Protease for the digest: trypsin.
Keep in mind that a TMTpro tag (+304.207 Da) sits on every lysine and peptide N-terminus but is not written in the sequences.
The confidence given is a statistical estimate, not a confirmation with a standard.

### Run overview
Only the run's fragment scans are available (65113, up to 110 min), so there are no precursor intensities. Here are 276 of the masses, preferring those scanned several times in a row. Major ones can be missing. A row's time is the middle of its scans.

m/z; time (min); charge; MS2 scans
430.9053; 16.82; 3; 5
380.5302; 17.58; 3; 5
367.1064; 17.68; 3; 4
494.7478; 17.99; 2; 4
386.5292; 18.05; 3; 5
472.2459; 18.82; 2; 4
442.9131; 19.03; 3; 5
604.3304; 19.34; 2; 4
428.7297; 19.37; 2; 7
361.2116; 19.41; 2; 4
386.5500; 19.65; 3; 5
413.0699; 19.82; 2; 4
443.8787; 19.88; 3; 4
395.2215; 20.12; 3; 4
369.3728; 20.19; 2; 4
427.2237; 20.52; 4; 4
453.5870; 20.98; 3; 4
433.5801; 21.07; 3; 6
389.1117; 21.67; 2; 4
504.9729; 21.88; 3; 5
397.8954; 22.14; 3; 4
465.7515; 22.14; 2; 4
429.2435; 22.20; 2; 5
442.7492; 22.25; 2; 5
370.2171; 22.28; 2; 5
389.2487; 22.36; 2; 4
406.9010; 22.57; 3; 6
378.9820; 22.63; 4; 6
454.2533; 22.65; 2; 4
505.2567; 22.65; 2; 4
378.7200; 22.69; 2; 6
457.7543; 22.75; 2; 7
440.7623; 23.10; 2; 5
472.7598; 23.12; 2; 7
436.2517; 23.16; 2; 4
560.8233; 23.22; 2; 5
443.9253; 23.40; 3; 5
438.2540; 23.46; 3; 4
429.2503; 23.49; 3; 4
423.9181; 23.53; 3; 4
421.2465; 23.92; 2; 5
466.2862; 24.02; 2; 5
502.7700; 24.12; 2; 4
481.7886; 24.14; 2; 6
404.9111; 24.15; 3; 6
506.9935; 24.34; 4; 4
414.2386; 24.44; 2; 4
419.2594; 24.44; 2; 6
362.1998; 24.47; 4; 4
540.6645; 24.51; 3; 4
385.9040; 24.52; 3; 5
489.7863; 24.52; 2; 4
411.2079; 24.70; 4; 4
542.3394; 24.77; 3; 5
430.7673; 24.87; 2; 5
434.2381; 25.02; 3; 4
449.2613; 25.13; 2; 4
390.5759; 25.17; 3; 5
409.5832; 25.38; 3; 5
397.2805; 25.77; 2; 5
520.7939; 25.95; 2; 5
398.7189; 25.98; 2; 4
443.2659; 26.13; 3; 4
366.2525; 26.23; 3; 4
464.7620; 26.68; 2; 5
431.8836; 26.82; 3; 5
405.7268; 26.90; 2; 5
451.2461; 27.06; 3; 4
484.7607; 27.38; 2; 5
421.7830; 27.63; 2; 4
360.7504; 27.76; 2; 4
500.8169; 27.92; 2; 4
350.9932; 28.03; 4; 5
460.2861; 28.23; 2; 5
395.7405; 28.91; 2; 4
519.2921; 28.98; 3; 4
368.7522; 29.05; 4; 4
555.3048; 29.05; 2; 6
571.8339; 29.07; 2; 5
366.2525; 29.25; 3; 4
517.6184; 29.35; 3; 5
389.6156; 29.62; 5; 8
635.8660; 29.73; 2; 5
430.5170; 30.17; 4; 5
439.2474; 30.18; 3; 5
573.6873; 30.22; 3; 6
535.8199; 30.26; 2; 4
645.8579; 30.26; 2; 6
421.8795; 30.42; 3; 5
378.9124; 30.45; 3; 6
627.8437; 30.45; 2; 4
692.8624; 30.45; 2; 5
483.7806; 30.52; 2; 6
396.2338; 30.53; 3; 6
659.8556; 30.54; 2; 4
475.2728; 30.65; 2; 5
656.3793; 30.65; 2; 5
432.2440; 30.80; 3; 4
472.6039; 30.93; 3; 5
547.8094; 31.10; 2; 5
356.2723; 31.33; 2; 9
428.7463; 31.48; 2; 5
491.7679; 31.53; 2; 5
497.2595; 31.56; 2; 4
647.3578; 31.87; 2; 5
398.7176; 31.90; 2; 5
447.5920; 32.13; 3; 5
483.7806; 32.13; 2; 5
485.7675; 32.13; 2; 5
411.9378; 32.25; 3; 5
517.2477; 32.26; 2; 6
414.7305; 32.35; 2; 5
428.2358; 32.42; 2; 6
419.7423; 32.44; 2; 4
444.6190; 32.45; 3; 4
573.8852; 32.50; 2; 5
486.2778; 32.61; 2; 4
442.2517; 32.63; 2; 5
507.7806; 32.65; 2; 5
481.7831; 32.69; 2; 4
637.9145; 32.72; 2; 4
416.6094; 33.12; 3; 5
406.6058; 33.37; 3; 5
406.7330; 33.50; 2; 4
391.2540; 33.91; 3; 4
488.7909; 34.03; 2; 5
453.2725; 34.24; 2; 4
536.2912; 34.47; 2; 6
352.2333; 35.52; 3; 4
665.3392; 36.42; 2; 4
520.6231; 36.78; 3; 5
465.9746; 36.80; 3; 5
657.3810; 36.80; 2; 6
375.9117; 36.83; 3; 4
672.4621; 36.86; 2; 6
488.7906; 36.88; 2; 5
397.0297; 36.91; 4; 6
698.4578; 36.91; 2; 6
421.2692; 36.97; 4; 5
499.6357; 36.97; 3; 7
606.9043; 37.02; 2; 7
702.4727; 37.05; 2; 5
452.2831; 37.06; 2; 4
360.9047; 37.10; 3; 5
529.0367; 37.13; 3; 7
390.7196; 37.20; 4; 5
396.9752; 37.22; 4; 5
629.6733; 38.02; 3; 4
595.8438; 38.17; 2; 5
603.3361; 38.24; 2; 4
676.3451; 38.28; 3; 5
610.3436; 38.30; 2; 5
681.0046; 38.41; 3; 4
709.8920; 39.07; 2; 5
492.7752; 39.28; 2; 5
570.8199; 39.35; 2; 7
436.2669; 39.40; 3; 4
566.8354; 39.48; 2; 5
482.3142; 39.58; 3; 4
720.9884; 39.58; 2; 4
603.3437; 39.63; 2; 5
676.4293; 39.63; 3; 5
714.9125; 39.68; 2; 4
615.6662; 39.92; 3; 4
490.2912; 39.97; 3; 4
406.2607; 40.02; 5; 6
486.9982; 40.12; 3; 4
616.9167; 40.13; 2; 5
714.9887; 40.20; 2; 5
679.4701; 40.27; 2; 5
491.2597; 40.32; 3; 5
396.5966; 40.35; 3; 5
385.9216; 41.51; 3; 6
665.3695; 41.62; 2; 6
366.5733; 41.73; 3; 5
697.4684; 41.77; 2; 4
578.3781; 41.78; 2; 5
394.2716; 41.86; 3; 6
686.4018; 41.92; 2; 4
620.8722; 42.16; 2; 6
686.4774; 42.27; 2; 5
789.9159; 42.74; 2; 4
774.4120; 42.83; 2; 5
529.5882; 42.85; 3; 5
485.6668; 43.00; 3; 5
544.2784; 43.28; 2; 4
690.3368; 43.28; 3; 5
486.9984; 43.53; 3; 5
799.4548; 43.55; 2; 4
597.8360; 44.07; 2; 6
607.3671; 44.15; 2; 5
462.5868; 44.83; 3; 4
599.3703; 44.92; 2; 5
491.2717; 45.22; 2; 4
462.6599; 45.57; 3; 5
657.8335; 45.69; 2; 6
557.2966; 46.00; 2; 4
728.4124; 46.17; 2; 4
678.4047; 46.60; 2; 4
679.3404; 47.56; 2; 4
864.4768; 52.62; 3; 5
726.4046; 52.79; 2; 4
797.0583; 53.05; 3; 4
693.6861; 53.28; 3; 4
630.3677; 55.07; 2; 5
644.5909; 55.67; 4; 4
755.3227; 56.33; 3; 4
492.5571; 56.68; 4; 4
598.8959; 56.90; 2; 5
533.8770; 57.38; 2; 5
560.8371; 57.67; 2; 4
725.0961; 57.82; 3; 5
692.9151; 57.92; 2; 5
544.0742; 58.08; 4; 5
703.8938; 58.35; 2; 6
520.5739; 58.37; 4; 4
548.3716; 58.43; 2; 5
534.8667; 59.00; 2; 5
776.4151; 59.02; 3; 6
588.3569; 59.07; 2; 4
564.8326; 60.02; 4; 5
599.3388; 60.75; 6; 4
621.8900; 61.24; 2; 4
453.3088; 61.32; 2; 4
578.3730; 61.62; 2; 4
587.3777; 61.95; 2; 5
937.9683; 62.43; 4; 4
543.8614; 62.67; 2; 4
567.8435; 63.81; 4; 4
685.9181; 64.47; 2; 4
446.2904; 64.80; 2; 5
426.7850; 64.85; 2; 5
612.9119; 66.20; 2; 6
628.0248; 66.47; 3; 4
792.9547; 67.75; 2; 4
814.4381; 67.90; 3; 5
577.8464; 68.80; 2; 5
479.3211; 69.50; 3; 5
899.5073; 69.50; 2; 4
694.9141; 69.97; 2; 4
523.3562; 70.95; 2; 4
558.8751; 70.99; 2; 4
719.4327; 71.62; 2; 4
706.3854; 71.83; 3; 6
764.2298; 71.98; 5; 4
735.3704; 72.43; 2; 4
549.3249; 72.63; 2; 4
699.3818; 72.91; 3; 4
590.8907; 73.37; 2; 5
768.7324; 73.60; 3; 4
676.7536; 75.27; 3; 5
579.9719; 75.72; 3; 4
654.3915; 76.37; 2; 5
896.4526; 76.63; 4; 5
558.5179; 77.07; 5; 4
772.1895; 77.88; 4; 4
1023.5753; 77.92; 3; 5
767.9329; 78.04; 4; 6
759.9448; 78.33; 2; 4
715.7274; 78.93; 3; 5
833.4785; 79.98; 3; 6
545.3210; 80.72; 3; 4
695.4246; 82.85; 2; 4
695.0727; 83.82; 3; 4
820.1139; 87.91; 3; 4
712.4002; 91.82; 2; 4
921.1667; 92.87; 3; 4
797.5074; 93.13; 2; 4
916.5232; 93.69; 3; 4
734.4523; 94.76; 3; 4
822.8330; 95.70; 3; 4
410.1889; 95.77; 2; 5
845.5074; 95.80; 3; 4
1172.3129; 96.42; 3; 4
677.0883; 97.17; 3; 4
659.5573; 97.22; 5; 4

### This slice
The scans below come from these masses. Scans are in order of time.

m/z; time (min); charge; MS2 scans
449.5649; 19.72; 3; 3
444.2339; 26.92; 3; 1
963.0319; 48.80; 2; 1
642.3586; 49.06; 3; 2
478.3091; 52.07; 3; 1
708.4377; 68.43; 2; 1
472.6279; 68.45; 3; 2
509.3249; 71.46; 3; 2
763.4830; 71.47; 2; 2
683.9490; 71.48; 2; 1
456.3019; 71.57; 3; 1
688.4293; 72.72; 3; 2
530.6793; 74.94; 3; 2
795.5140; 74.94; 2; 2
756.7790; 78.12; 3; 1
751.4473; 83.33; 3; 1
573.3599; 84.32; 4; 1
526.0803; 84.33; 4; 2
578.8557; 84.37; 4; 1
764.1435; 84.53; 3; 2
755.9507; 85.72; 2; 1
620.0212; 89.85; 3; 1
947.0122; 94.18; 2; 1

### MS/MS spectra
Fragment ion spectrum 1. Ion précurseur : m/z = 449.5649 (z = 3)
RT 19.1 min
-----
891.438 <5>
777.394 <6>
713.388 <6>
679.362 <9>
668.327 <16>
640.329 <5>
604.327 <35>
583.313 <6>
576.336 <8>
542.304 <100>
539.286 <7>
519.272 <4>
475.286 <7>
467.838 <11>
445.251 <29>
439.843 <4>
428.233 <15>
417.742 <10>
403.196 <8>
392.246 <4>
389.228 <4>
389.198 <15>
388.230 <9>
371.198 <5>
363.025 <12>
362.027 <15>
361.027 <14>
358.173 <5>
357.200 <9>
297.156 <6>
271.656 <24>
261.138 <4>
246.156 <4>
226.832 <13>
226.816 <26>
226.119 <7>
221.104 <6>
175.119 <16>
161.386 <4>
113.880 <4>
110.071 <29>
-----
Plausible peptides:
#1 SM[Oxidation]EHPGAAAR: secure, 99%
Identified fragments: immonium H 110.07; y1 175.12; int(PGA) 226.12; y2 246.16; y6^2 271.66; int(PGAA) 297.16; y4 388.23; b1 392.25; b4^2 403.20; precursor-CH4SO^3 428.23; y5 445.25; b2-CH4SO 475.29; b2 539.29; y6 542.30; b3-CH4SO 604.33; a3 640.33; b3 668.33; y7 679.36; y9-CH4SO 891.44

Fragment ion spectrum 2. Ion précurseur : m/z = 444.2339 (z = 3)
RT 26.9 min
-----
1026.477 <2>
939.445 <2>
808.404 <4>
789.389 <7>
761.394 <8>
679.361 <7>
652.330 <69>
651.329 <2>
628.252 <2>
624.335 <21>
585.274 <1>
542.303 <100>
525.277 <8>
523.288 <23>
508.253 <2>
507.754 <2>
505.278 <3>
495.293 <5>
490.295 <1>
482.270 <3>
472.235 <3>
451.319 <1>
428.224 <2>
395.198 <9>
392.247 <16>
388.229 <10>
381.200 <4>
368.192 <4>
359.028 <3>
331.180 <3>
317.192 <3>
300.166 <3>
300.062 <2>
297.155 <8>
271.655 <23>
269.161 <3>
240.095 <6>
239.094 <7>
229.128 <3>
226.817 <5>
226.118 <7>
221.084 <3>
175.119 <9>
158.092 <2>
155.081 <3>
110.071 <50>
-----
Relative to scan 1, this peptide measures about 15.99 Da lighter. The peaks in common include that scan's b1, y1, y4, y6, y6^2 and y7. Shifted by that mass, divided by the ion's charge: that scan's b2 to 523.29, b3 to 652.33, b4^2 to 395.20.
Plausible peptides:
#1 SMEHPGAAAR: secure, 99%
Identified fragments: immonium H 110.07; int(PG) 155.08; y1-NH3 158.09; y1 175.12; int(PGA) 226.12; y2-NH3 229.13; y6^2 271.66; int(PGAA) 297.16; y3-NH3 300.17; y3 317.19; int(PGAAA) 368.19; y4 388.23; b1 392.25; b4^2 395.20; y5-NH3 428.22; b6^2 472.24; a2 495.29; b2-H2O 505.28; b7^2 507.75; b7^2 iso1 508.25; b2 523.29; y6-NH3 525.28; y6 542.30; a3 624.34; b3 652.33; y7 679.36; a4 761.39; b4 789.39; y8 808.40; y9 939.45

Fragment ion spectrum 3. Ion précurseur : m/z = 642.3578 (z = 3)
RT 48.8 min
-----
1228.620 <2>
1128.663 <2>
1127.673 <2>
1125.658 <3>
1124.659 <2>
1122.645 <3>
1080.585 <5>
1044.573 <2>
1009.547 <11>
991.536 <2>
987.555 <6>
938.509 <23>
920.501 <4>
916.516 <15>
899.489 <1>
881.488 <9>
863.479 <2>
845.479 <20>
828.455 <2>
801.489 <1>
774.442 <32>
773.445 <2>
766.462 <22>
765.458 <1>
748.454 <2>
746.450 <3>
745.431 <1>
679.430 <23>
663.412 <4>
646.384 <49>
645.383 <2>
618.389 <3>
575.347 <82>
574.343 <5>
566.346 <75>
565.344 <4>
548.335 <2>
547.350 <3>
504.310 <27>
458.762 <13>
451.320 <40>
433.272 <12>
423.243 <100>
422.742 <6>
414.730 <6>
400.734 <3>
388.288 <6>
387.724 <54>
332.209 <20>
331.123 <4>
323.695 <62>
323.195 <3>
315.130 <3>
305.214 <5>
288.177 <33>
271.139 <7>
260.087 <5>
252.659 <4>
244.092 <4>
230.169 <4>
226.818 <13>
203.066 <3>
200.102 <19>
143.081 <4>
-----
Plausible peptides:
#1 QAAAQAAAGDSLDK: secure, 99%
Identified fragments: int(AA) 143.08; int(AQ) 200.10; int(DS) 203.07; int(AGD) 244.09; int(GDS) 260.09; int(AAQ) 271.14; whole tag 305.21; int(AAGD) 315.13; int(AGDS) 331.12; b1 433.27; y1 451.32; b2 504.31; a3 547.35; y2-H2O 548.34; y2 566.35; b3 575.35; a4 618.39; b4 646.38; y3 679.43; a5 746.45; y4-H2O 748.45; y4 766.46; b5 774.44; b6-NH3 828.46; b6 845.48; y5-H2O 863.48; y5 881.49; b7-NH3 899.49; b7 916.52; y6-H2O 920.50; y6 938.51; b8 987.56; y7-H2O 991.54; y7 1009.55; b9 1044.57; y8 1080.59; b11-H2O 1228.62

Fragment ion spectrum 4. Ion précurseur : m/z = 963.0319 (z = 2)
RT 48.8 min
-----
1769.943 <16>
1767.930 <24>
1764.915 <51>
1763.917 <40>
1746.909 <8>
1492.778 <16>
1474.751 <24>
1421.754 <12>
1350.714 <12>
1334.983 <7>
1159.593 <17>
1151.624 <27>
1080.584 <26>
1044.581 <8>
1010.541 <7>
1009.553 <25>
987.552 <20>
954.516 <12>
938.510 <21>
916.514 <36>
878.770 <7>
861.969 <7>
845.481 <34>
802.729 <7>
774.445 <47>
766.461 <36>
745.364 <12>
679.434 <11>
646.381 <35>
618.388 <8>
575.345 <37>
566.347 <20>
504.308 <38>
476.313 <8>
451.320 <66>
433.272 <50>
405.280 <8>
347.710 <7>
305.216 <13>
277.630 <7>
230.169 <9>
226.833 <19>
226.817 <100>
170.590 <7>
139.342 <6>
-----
The same neutral mass as scan 3, at another charge and at about the same time. The peaks in common include that scan's b9, y1, y2, y3, y4, y6, y7 and y8.
Plausible peptides:
#1 QAAAQAAAGDSLDK: secure, 99%
Identified fragments: whole tag 305.22; a1 405.28; b1 433.27; y1 451.32; a2 476.31; b2 504.31; y2 566.35; b3 575.35; a4 618.39; b4 646.38; y3 679.43; y4 766.46; b5 774.45; b6 845.48; b7 916.51; y6 938.51; precursor-NH3^2 954.52; b8 987.55; y7 1009.55; b9 1044.58; y8 1080.58; y9 1151.62; b10 1159.59; y11 1350.71; y12 1421.75; b13 1474.75; y13 1492.78

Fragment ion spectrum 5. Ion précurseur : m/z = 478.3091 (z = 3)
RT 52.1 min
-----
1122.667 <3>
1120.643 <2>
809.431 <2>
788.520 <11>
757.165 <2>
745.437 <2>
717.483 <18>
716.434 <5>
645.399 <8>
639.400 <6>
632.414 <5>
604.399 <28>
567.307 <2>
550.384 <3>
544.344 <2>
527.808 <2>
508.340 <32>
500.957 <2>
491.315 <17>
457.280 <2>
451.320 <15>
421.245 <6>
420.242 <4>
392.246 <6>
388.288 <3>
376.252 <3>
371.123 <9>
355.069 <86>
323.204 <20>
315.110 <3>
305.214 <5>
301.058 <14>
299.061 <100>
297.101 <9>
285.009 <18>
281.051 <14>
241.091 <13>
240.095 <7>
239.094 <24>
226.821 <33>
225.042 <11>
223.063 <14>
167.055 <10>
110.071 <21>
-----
Plausible peptides:
#1 SVLLAHGK: secure, 99%
Identified fragments: immonium H 110.07; whole tag 305.21; y3^2 323.20; b1 392.25; y1 451.32; b2 491.32; y2 508.34; b3 604.40; y3 645.40; y4 716.43; b4 717.48; b5 788.52

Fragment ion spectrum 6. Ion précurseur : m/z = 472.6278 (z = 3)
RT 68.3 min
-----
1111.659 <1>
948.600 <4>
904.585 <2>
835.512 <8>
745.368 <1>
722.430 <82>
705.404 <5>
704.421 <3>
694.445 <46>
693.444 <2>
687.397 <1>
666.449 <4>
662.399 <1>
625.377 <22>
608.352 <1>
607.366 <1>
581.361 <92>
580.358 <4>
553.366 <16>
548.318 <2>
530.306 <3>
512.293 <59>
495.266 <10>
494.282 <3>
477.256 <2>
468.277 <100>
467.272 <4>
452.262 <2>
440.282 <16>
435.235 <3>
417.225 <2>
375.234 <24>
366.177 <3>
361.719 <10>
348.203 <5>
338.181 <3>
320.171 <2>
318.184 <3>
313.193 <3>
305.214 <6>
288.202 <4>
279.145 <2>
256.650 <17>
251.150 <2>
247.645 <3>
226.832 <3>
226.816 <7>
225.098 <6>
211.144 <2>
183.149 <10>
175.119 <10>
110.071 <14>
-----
Plausible peptides:
#1 YILPIHSIR: secure, 99%
Identified fragments: immonium H 110.07; y1 175.12; int(LP-CO) 183.15; int(LP) 211.14; int(HS) 225.10; y4-H2O^2 247.65; int(IH) 251.15; y4^2 256.65; y2 288.20; whole tag 305.21; y5^2 313.19; int(IHS-H2O) 320.17; int(IHS) 338.18; int(PIH) 348.20; y6^2 361.72; y3 375.23; int(PIHS) 435.24; a1 440.28; b1 468.28; y4-H2O 494.28; y4-NH3 495.27; y4 512.29; int(PIHSI) 548.32; a2 553.37; b2 581.36; y5-H2O 607.37; y5-NH3 608.35; y5 625.38; a3 666.45; b3 694.45; y6-H2O 704.42; y6-NH3 705.40; y6 722.43; y7 835.51; b5 904.59; y8 948.60

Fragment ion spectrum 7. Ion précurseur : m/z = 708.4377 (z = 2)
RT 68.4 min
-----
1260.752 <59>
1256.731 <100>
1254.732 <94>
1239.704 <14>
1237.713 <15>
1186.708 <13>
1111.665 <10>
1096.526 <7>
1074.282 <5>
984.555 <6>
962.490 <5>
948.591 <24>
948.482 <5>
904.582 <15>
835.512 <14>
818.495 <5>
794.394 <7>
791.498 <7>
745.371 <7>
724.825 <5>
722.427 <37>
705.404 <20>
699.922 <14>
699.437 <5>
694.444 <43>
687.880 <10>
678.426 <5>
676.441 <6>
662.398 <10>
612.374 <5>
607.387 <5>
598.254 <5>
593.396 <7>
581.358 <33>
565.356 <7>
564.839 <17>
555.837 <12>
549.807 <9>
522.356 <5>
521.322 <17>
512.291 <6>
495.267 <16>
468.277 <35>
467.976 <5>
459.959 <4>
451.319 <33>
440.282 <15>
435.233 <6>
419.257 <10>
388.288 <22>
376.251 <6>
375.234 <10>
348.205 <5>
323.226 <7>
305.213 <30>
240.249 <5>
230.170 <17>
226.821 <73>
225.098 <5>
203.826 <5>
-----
The same neutral mass as scan 6, in a different charge state and at about the same time. Recurring here: that scan's b2, b3, b5, y3, y4, y6, y7 and y8.
Plausible peptides:
#1 YILPIHSIR: secure, 99%
Identified fragments: whole tag 305.21; y3 375.23; int(PIHS) 435.23; a1 440.28; b1 468.28; y4-NH3 495.27; y4 512.29; b6^2 521.32; b7-H2O^2 555.84; b7^2 564.84; b2 581.36; b8-H2O^2 612.37; b3-H2O 676.44; b3 694.44; precursor-H2O^2 699.44; precursor-NH3^2 699.92; y6-NH3 705.40; y6 722.43; b4 791.50; y7-NH3 818.50; y7 835.51; b5 904.58; y8 948.59

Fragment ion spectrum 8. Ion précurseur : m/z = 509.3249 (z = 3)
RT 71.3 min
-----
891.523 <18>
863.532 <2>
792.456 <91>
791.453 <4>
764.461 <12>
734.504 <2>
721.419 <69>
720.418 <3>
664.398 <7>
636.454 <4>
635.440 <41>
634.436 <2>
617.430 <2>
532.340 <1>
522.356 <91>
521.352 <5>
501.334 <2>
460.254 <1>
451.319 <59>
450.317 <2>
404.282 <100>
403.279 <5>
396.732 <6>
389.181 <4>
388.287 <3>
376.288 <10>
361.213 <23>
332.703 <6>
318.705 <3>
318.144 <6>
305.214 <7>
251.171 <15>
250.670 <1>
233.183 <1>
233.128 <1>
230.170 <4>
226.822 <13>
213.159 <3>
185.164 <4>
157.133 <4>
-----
Plausible peptides:
#1 VPYGAVLAK: secure, 99%
Identified fragments: int(VL-CO) 185.16; int(VL) 213.16; whole tag 305.21; int(PYG) 318.14; a1 376.29; int(PYGA) 389.18; y5^2 403.28; b1 404.28; y1 451.32; b2 501.33; y2 522.36; y3-H2O 617.43; y3 635.44; b3 664.40; b4 721.42; y4 734.50; a5 764.46; b5 792.46; a6 863.53; b6 891.52

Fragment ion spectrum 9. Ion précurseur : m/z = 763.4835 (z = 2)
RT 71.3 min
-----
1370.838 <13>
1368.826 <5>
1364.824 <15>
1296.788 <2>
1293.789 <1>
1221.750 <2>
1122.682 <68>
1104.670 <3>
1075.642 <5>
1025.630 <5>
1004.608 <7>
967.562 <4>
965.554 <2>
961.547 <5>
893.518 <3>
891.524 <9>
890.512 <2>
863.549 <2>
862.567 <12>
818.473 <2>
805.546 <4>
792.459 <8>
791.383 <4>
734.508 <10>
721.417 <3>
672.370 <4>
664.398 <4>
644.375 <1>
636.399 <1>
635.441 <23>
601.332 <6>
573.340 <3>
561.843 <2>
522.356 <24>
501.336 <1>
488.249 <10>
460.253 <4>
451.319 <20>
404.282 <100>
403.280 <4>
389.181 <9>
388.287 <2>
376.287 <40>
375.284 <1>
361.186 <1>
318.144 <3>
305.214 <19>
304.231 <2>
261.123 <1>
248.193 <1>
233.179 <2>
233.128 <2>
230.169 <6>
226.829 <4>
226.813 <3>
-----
The same neutral mass as scan 8, in a different charge state and at about the same time. Recurring here: that scan's b4, b5, b6, y1, y2, y3, y4 and y5^2.
Plausible peptides:
#1 VPYGAVLAK: secure, 99%
Identified fragments: int(PY-CO) 233.13; int(PY) 261.12; whole tag 305.21; int(PYG) 318.14; a1 376.29; int(PYGA) 389.18; y5^2 403.28; b1 404.28; y1 451.32; int(PYGAV) 488.25; b2 501.34; y2 522.36; y8^2 561.84; int(PYGAVL) 601.33; y3 635.44; a3 636.40; b3 664.40; b4 721.42; y4 734.51; b5 792.46; y5 805.55; y6 862.57; b6 891.52; b7 1004.61; y7 1025.63; b8 1075.64; y8 1122.68

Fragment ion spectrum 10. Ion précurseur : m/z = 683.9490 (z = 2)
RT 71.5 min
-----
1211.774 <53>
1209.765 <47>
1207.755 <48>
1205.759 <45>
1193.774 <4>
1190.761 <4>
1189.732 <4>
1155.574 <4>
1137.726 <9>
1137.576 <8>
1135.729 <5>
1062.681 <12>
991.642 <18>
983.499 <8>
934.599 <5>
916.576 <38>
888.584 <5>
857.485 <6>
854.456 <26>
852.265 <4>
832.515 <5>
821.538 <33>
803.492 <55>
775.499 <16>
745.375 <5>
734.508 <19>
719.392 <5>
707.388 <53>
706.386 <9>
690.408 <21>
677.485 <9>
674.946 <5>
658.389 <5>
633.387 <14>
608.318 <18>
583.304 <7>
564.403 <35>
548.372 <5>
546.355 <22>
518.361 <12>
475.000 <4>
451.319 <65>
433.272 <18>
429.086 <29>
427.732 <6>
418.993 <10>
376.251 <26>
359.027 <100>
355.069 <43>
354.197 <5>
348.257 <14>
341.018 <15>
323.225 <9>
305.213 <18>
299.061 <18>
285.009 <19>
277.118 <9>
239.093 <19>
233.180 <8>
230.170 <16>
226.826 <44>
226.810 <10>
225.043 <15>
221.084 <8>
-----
Plausible peptides:
#1 AGLSGLIK: secure, 99%
Identified fragments: whole tag 305.21; a1 348.26; b1 376.25; b2 433.27; y1 451.32; a3 518.36; b3 546.36; y2 564.40; b4 633.39; precursor-H2O^2 674.95; y3 677.49; b5 690.41; y4 734.51; a6 775.50; b6 803.49; y5 821.54; a7 888.58; b7 916.58; y7 991.64

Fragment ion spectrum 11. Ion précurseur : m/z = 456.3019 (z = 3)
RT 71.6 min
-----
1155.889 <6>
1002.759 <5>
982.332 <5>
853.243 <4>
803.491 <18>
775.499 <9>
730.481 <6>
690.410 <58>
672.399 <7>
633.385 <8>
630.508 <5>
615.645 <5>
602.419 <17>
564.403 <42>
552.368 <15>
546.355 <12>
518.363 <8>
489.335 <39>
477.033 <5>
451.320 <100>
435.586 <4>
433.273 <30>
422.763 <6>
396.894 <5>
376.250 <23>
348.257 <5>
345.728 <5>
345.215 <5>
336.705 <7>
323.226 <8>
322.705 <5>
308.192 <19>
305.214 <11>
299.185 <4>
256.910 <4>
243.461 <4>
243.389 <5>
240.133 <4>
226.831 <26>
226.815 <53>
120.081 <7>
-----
The same neutral mass as scan 10, at another charge and at about the same time. The peaks in common include scan 10's b1, b2, b3, b4, b5, b6, y1 and y2.
Plausible peptides:
#1 AGLSGLIK: secure, 99%
Identified fragments: whole tag 305.21; a1 348.26; b1 376.25; b2 433.27; y1 451.32; a3 518.36; b3 546.36; y2 564.40; b4 633.39; b5-H2O 672.40; b5 690.41; a6 775.50; b6 803.49

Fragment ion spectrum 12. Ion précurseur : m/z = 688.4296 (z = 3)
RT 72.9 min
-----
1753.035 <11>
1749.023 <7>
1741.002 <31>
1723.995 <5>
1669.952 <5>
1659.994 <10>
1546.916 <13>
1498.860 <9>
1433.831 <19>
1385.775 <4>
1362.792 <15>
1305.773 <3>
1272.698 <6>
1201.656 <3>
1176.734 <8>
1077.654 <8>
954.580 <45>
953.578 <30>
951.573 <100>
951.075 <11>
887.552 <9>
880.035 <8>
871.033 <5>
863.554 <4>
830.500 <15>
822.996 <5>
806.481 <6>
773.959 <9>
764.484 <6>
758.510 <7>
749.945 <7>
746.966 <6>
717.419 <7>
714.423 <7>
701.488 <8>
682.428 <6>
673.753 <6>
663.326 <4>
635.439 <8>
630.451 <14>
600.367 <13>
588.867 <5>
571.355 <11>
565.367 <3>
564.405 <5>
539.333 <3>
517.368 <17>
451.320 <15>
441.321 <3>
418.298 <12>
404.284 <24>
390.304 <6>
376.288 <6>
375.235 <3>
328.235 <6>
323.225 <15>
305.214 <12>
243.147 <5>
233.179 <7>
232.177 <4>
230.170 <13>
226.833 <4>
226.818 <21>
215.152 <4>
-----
Plausible peptides:
#1 IFSKDVEAIK selected as M+1: probable, 90%
Identified fragments: whole tag 305.21; a1 390.30; b1 418.30; y1 451.32; y2 564.41; b2 565.37; b5^2 600.37; y3 635.44; b7^2 714.42; b8^2 749.95; y4 764.48; b9^2 806.48; y9^2 823.00; y5 863.55

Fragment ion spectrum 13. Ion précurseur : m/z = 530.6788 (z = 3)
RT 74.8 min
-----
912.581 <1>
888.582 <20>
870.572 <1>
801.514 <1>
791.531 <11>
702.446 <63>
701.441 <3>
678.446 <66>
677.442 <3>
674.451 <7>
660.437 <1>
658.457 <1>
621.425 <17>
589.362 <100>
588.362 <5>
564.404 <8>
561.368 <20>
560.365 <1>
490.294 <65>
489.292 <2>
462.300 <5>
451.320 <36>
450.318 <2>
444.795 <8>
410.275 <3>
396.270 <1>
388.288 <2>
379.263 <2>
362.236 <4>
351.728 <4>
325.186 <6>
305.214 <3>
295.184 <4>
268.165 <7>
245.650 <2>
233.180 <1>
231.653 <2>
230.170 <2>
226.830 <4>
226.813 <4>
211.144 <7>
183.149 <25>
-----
Plausible peptides:
#1 GQVLPIGGLK: secure, 99%
Identified fragments: int(LP-CO) 183.15; int(LP) 211.14; int(PIG) 268.17; whole tag 305.21; int(PIGG) 325.19; b1 362.24; y5^2 396.27; y6^2 444.80; y1 451.32; a2 462.30; b2 490.29; a3 561.37; y2 564.40; b3 589.36; y3 621.43; y4-H2O 660.44; a4 674.45; y4 678.45; b4 702.45; y5 791.53; y6 888.58; b6 912.58

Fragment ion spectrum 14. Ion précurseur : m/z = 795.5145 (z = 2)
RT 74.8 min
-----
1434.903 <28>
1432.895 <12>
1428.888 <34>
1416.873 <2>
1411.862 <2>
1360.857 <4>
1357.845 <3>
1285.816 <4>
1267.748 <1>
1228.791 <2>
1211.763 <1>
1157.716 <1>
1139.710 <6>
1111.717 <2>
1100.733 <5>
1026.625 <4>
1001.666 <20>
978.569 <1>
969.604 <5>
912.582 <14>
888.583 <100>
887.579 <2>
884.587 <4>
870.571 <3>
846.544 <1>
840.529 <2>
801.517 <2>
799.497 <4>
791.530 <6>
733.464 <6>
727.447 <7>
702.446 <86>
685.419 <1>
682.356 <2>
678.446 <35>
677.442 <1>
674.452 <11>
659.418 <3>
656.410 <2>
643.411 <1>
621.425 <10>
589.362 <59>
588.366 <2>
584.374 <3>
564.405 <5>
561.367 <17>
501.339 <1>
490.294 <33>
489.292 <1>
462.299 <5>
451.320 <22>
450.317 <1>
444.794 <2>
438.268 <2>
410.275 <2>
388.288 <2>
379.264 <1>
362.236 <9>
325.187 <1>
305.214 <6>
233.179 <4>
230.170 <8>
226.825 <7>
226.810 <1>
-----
Same neutral mass as scan 13, in a different charge state and at about the same time. Shared peaks include scan 13's b6, y1, y2, y3, y4, y5, y6 and y6^2.
Plausible peptides:
#1 GQVLPIGGLK: secure, 99%
Identified fragments: whole tag 305.21; int(PIGG) 325.19; b1 362.24; int(QVLP) 438.27; y6^2 444.79; y1 451.32; a2 462.30; b2 490.29; y7^2 501.34; a3 561.37; y2 564.41; b3 589.36; y3 621.43; a4 674.45; y4 678.45; b4-NH3 685.42; b4 702.45; y5 791.53; b5 799.50; a6 884.59; y6 888.58; b6 912.58; b7 969.60; y7 1001.67; b8 1026.63; y8 1100.73; a9 1111.72; b9 1139.71; y9-NH3 1211.76; y9 1228.79

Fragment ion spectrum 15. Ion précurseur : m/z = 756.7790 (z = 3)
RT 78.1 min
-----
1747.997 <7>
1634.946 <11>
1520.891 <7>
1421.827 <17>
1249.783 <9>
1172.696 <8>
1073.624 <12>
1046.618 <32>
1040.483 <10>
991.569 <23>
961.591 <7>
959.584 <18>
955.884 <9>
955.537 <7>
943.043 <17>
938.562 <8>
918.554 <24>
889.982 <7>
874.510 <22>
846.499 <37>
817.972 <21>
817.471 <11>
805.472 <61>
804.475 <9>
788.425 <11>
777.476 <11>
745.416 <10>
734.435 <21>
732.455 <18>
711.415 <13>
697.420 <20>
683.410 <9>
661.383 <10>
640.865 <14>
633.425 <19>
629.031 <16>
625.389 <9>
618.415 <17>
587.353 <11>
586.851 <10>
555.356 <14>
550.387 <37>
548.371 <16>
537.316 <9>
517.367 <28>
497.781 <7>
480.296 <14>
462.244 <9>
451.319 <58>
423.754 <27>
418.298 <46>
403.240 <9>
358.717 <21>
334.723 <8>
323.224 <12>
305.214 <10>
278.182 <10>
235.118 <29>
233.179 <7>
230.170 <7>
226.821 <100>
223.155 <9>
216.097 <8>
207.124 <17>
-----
Plausible peptides:
#1 IVTNNLNVANTLM[Oxidation]VK: secure, 99%
Identified fragments: whole tag 305.21; b1 418.30; y1 451.32; b2 517.37; y2 550.39; b3 618.42; y3-CH4SO 633.43; y3 697.42; b4 732.46; b5 846.50; b6 959.58; b7 1073.62; b8 1172.70

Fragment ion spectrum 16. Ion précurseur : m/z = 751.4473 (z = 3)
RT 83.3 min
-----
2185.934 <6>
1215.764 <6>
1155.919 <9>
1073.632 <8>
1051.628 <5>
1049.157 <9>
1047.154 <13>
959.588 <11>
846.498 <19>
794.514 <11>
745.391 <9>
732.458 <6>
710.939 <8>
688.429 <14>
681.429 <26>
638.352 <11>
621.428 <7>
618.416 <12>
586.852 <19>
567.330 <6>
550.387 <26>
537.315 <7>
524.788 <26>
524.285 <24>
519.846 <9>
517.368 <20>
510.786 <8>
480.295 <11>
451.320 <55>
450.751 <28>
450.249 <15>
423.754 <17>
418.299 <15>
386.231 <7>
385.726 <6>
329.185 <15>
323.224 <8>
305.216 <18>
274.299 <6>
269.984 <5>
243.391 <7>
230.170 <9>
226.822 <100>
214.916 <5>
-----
Against scan 15, the neutral mass is about 16.00 Da lighter. Recurring here: scan 15's b2, b3, b4, b5, b6, b7, y1 and y2. Moved by the same mass: scan 15's y3 to 681.43.
Plausible peptides:
#1 IVTNNLNVANTLMVK: secure, 99%
Identified fragments: whole tag 305.22; b1 418.30; y1 451.32; b2 517.37; y2 550.39; b3 618.42; y3 681.43; b4 732.46; y4 794.51; b5 846.50; b6 959.59; b7 1073.63

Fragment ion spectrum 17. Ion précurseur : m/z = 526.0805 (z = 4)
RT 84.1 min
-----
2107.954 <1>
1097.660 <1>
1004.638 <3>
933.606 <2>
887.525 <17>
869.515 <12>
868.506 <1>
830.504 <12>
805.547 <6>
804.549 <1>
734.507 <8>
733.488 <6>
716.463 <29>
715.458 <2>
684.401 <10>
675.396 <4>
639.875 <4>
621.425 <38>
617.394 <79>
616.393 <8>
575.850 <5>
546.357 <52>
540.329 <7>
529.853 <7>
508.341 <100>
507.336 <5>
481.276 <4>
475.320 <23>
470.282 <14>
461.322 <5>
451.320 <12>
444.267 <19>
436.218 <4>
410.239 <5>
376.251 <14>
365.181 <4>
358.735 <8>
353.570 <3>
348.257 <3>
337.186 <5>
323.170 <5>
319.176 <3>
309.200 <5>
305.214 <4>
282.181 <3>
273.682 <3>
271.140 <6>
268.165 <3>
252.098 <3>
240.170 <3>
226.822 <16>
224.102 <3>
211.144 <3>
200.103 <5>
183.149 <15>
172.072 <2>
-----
Plausible peptides:
#1 AVAAVNGPIAQALIGK: uncertain, 50%
#2 AVAAVNGPIAQAILGK: uncertain, 50%
Identified fragments, assuming the first: int(NG) 172.07; int(PI-CO) 183.15; int(AQ) 200.10; int(PI) 211.14; int(GPI) 268.17; int(VNG) 271.14; int(PIA) 282.18; whole tag 305.21; a1 348.26; b1 376.25; int(PIAQ) 410.24; y1 451.32; b2 475.32; int(PIAQA) 481.28; y2 508.34; b3 546.36; b4 617.39; y3 621.43; b5 716.46; y4 734.51; y5 805.55; b6 830.50; b7-H2O 869.52; b7 887.53; y6 933.61; y7 1004.64; b9 1097.66

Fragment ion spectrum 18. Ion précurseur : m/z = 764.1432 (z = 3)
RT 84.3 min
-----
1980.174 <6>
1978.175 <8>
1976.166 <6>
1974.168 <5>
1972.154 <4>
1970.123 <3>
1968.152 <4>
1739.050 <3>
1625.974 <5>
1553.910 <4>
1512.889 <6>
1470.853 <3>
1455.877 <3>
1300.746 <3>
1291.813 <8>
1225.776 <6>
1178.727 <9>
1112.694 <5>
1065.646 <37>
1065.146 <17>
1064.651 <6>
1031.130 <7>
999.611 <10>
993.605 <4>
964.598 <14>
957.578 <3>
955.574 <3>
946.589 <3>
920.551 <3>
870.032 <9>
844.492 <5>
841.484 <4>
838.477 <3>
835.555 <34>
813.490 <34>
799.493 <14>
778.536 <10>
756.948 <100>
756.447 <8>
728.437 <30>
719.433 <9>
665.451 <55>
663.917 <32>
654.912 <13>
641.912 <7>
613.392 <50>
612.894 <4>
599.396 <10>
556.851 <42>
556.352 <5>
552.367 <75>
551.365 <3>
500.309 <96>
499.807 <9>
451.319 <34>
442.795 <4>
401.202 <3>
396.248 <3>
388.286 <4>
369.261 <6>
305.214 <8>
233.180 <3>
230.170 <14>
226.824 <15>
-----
Plausible peptides:
#1 KFDILTEGIITK: secure, 99%
Identified fragments: whole tag 305.21; b1^2 369.26; int(LTEG) 401.20; b2^2 442.80; y1 451.32; b3^2 500.31; y2 552.37; b4^2 556.85; b5^2 613.39; b6-H2O^2 654.91; b6^2 663.92; y3 665.45; b7-H2O^2 719.43; b7^2 728.44; b8^2 756.95; y4 778.54; b9^2 813.49; y5 835.56; b10^2 870.03; b11^2 920.55; y6-H2O 946.59; y6 964.60; b3 999.61; y7 1065.65; b4 1112.69; y8 1178.73; b5 1225.78; y9 1291.81; b7 1455.88; b8 1512.89; y11 1553.91; b9 1625.97; b10 1739.05

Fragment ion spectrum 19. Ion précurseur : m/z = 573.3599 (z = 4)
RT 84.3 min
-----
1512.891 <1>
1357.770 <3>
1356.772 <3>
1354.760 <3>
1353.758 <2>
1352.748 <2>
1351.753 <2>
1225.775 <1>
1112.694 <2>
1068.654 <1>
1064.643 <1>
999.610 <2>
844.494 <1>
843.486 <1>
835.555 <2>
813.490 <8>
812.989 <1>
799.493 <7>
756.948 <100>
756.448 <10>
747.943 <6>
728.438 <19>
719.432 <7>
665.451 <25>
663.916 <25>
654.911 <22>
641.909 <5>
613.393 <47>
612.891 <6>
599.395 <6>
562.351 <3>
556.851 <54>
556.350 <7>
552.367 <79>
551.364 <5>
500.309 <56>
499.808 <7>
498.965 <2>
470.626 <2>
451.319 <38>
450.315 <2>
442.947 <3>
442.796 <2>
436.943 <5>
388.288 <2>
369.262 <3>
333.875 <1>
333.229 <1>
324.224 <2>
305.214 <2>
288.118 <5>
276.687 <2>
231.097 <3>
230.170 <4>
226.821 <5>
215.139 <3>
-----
Same neutral mass as scan 18, at another charge and at about the same time. Shared peaks include scan 18's b7^2, b8, b8^2, b9^2, y1, y2, y3 and y5.
Plausible peptides:
#1 KFDILTEGIITK: secure, 99%
Identified fragments: int(LT) 215.14; int(TE) 231.10; y2^2 276.69; int(TEG) 288.12; whole tag 305.21; y3-H2O^2 324.22; y3^2 333.23; b1^2 369.26; b2^2 442.80; y1 451.32; b3^2 500.31; y2 552.37; b4^2 556.85; b5^2 613.39; b6-H2O^2 654.91; b6^2 663.92; y3 665.45; b7-H2O^2 719.43; b7^2 728.44; b8-H2O^2 747.94; b8^2 756.95; b9^2 813.49; y5 835.56; b3 999.61; b4 1112.69; b5 1225.78; b8 1512.89

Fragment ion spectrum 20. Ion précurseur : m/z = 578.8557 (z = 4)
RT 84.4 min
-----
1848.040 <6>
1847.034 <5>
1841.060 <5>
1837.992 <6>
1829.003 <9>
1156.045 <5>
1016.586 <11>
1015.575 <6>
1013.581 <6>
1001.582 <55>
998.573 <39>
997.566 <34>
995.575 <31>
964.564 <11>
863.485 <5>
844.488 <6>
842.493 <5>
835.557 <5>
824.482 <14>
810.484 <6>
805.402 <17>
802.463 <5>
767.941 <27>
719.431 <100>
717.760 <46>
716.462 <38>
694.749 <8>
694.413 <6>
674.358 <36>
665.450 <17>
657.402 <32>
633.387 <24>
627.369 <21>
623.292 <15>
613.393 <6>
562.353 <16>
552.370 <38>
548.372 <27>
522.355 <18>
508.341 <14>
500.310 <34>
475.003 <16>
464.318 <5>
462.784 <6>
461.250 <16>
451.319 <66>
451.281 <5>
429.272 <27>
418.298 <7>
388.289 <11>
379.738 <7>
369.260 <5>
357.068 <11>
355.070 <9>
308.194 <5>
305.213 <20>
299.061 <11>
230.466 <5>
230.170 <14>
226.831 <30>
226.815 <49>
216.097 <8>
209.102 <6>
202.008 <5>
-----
Against scan 19, the neutral mass is about 21.98 Da heavier. Recurring here: that scan's b1^2, b3^2, b5^2, y1, y2, y3 and y5. Moved by the same mass, divided by the ion's charge: that scan's b8^2 to 767.94, b9^2 to 824.48.
Plausible peptides:
#1 KFDILTEGIITK plus a sodium ion in place of a proton (+21.982 Da), site not determined: probable, 90%
Identified fragments: whole tag 305.21; b1^2 369.26; y1 451.32; b3^2 500.31; y2 552.37; b5^2 613.39; y9^2 657.40; y3 665.45; b8^2 767.94; b9^2 824.48; y5 835.56

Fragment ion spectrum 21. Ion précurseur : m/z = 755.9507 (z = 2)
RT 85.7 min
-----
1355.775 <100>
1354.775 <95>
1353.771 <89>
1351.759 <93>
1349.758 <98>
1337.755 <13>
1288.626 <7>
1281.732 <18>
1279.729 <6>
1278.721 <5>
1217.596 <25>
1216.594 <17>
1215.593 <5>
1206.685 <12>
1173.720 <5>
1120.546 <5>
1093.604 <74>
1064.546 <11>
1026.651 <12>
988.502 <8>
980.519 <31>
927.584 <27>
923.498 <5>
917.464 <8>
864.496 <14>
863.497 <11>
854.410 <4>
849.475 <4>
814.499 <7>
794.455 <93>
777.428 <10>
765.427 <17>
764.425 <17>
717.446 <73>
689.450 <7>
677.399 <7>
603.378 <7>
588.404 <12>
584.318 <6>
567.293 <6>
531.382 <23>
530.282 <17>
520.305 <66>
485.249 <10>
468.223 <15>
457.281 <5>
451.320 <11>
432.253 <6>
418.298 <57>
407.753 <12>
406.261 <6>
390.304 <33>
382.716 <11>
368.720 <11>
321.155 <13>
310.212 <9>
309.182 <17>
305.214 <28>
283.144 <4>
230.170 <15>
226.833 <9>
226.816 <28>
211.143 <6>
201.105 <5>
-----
Plausible peptides:
#1 ILGEPIVFYR: secure, 99%
Identified fragments: whole tag 305.21; int(PIV) 310.21; y2-NH3 321.16; a1 390.30; b1 418.30; int(PIVF) 457.28; y3-NH3 468.22; y3 485.25; b2 531.38; y4-NH3 567.29; y4 584.32; b3 588.40; a4 689.45; b4 717.45; y6-NH3 777.43; y6 794.46; b5 814.50; y7 923.50; b6 927.58; y8 980.52; b7 1026.65; y9 1093.60; b8 1173.72
Probably co-isolated: TNPFVLAPMAGITDHAFR (3+), giving b2 520.31; y4 530.28; b4 764.43; b5 863.50; y11 1215.59

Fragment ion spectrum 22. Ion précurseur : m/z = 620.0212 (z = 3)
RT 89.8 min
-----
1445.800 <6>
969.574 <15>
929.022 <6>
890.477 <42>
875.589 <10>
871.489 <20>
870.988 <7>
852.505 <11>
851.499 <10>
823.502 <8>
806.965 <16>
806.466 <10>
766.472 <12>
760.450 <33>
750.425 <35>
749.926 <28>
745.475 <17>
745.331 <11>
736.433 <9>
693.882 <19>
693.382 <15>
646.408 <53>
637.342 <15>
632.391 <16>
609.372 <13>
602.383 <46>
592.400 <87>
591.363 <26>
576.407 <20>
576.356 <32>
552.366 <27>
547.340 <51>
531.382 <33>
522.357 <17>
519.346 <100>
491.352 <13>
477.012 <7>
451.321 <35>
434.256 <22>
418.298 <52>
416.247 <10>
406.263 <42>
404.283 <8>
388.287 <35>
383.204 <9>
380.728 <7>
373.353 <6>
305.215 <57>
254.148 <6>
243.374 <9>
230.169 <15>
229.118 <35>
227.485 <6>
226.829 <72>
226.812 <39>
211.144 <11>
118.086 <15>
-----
Plausible peptides:
#1 ELVEDPERLLLEV: secure, 99%
Identified fragments: y1 118.09; y2-H2O 229.12; whole tag 305.22; int(PER) 383.20; a1 406.26; b1 434.26; a2 519.35; b2 547.34; int(PERLL) 609.37; b3 646.41; b9^2 693.38; b9^2 iso1 693.88; b10^2 749.93; b10^2 iso1 750.43; b11^2 806.47; b11^2 iso1 806.97; b12^2 870.99; b5 890.48

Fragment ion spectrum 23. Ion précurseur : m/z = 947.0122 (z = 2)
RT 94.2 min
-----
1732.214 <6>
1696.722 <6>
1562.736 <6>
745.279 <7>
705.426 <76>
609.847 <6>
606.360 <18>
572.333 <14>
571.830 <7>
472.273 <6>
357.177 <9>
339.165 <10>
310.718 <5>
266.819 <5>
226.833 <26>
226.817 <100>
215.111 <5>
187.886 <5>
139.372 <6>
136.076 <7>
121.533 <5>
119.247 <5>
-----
Plausible peptides: unknown

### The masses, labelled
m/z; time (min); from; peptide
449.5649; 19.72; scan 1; SM[Oxidation]EHPGAAAR
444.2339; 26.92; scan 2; SMEHPGAAAR
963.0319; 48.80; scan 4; QAAAQAAAGDSLDK
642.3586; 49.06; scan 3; QAAAQAAAGDSLDK
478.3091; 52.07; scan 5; SVLLAHGK
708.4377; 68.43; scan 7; YILPIHSIR
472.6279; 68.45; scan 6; YILPIHSIR
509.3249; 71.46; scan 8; VPYGAVLAK
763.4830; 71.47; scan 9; VPYGAVLAK
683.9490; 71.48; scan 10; AGLSGLIK
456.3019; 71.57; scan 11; AGLSGLIK
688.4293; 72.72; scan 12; IFSKDVEAIK selected as M+1
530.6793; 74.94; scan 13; GQVLPIGGLK
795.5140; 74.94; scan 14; GQVLPIGGLK
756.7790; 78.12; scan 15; IVTNNLNVANTLM[Oxidation]VK
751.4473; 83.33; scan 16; IVTNNLNVANTLMVK
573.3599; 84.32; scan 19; KFDILTEGIITK
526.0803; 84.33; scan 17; AVAAVNGPIAQALIGK (I or L uncertain)
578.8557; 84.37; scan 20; KFDILTEGIITK and a sodium ion in place of a proton (+21.982 Da), position not fixed by the fragments
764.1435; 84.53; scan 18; KFDILTEGIITK
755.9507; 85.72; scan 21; ILGEPIVFYR
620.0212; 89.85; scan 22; ELVEDPERLLLEV
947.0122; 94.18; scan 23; unknown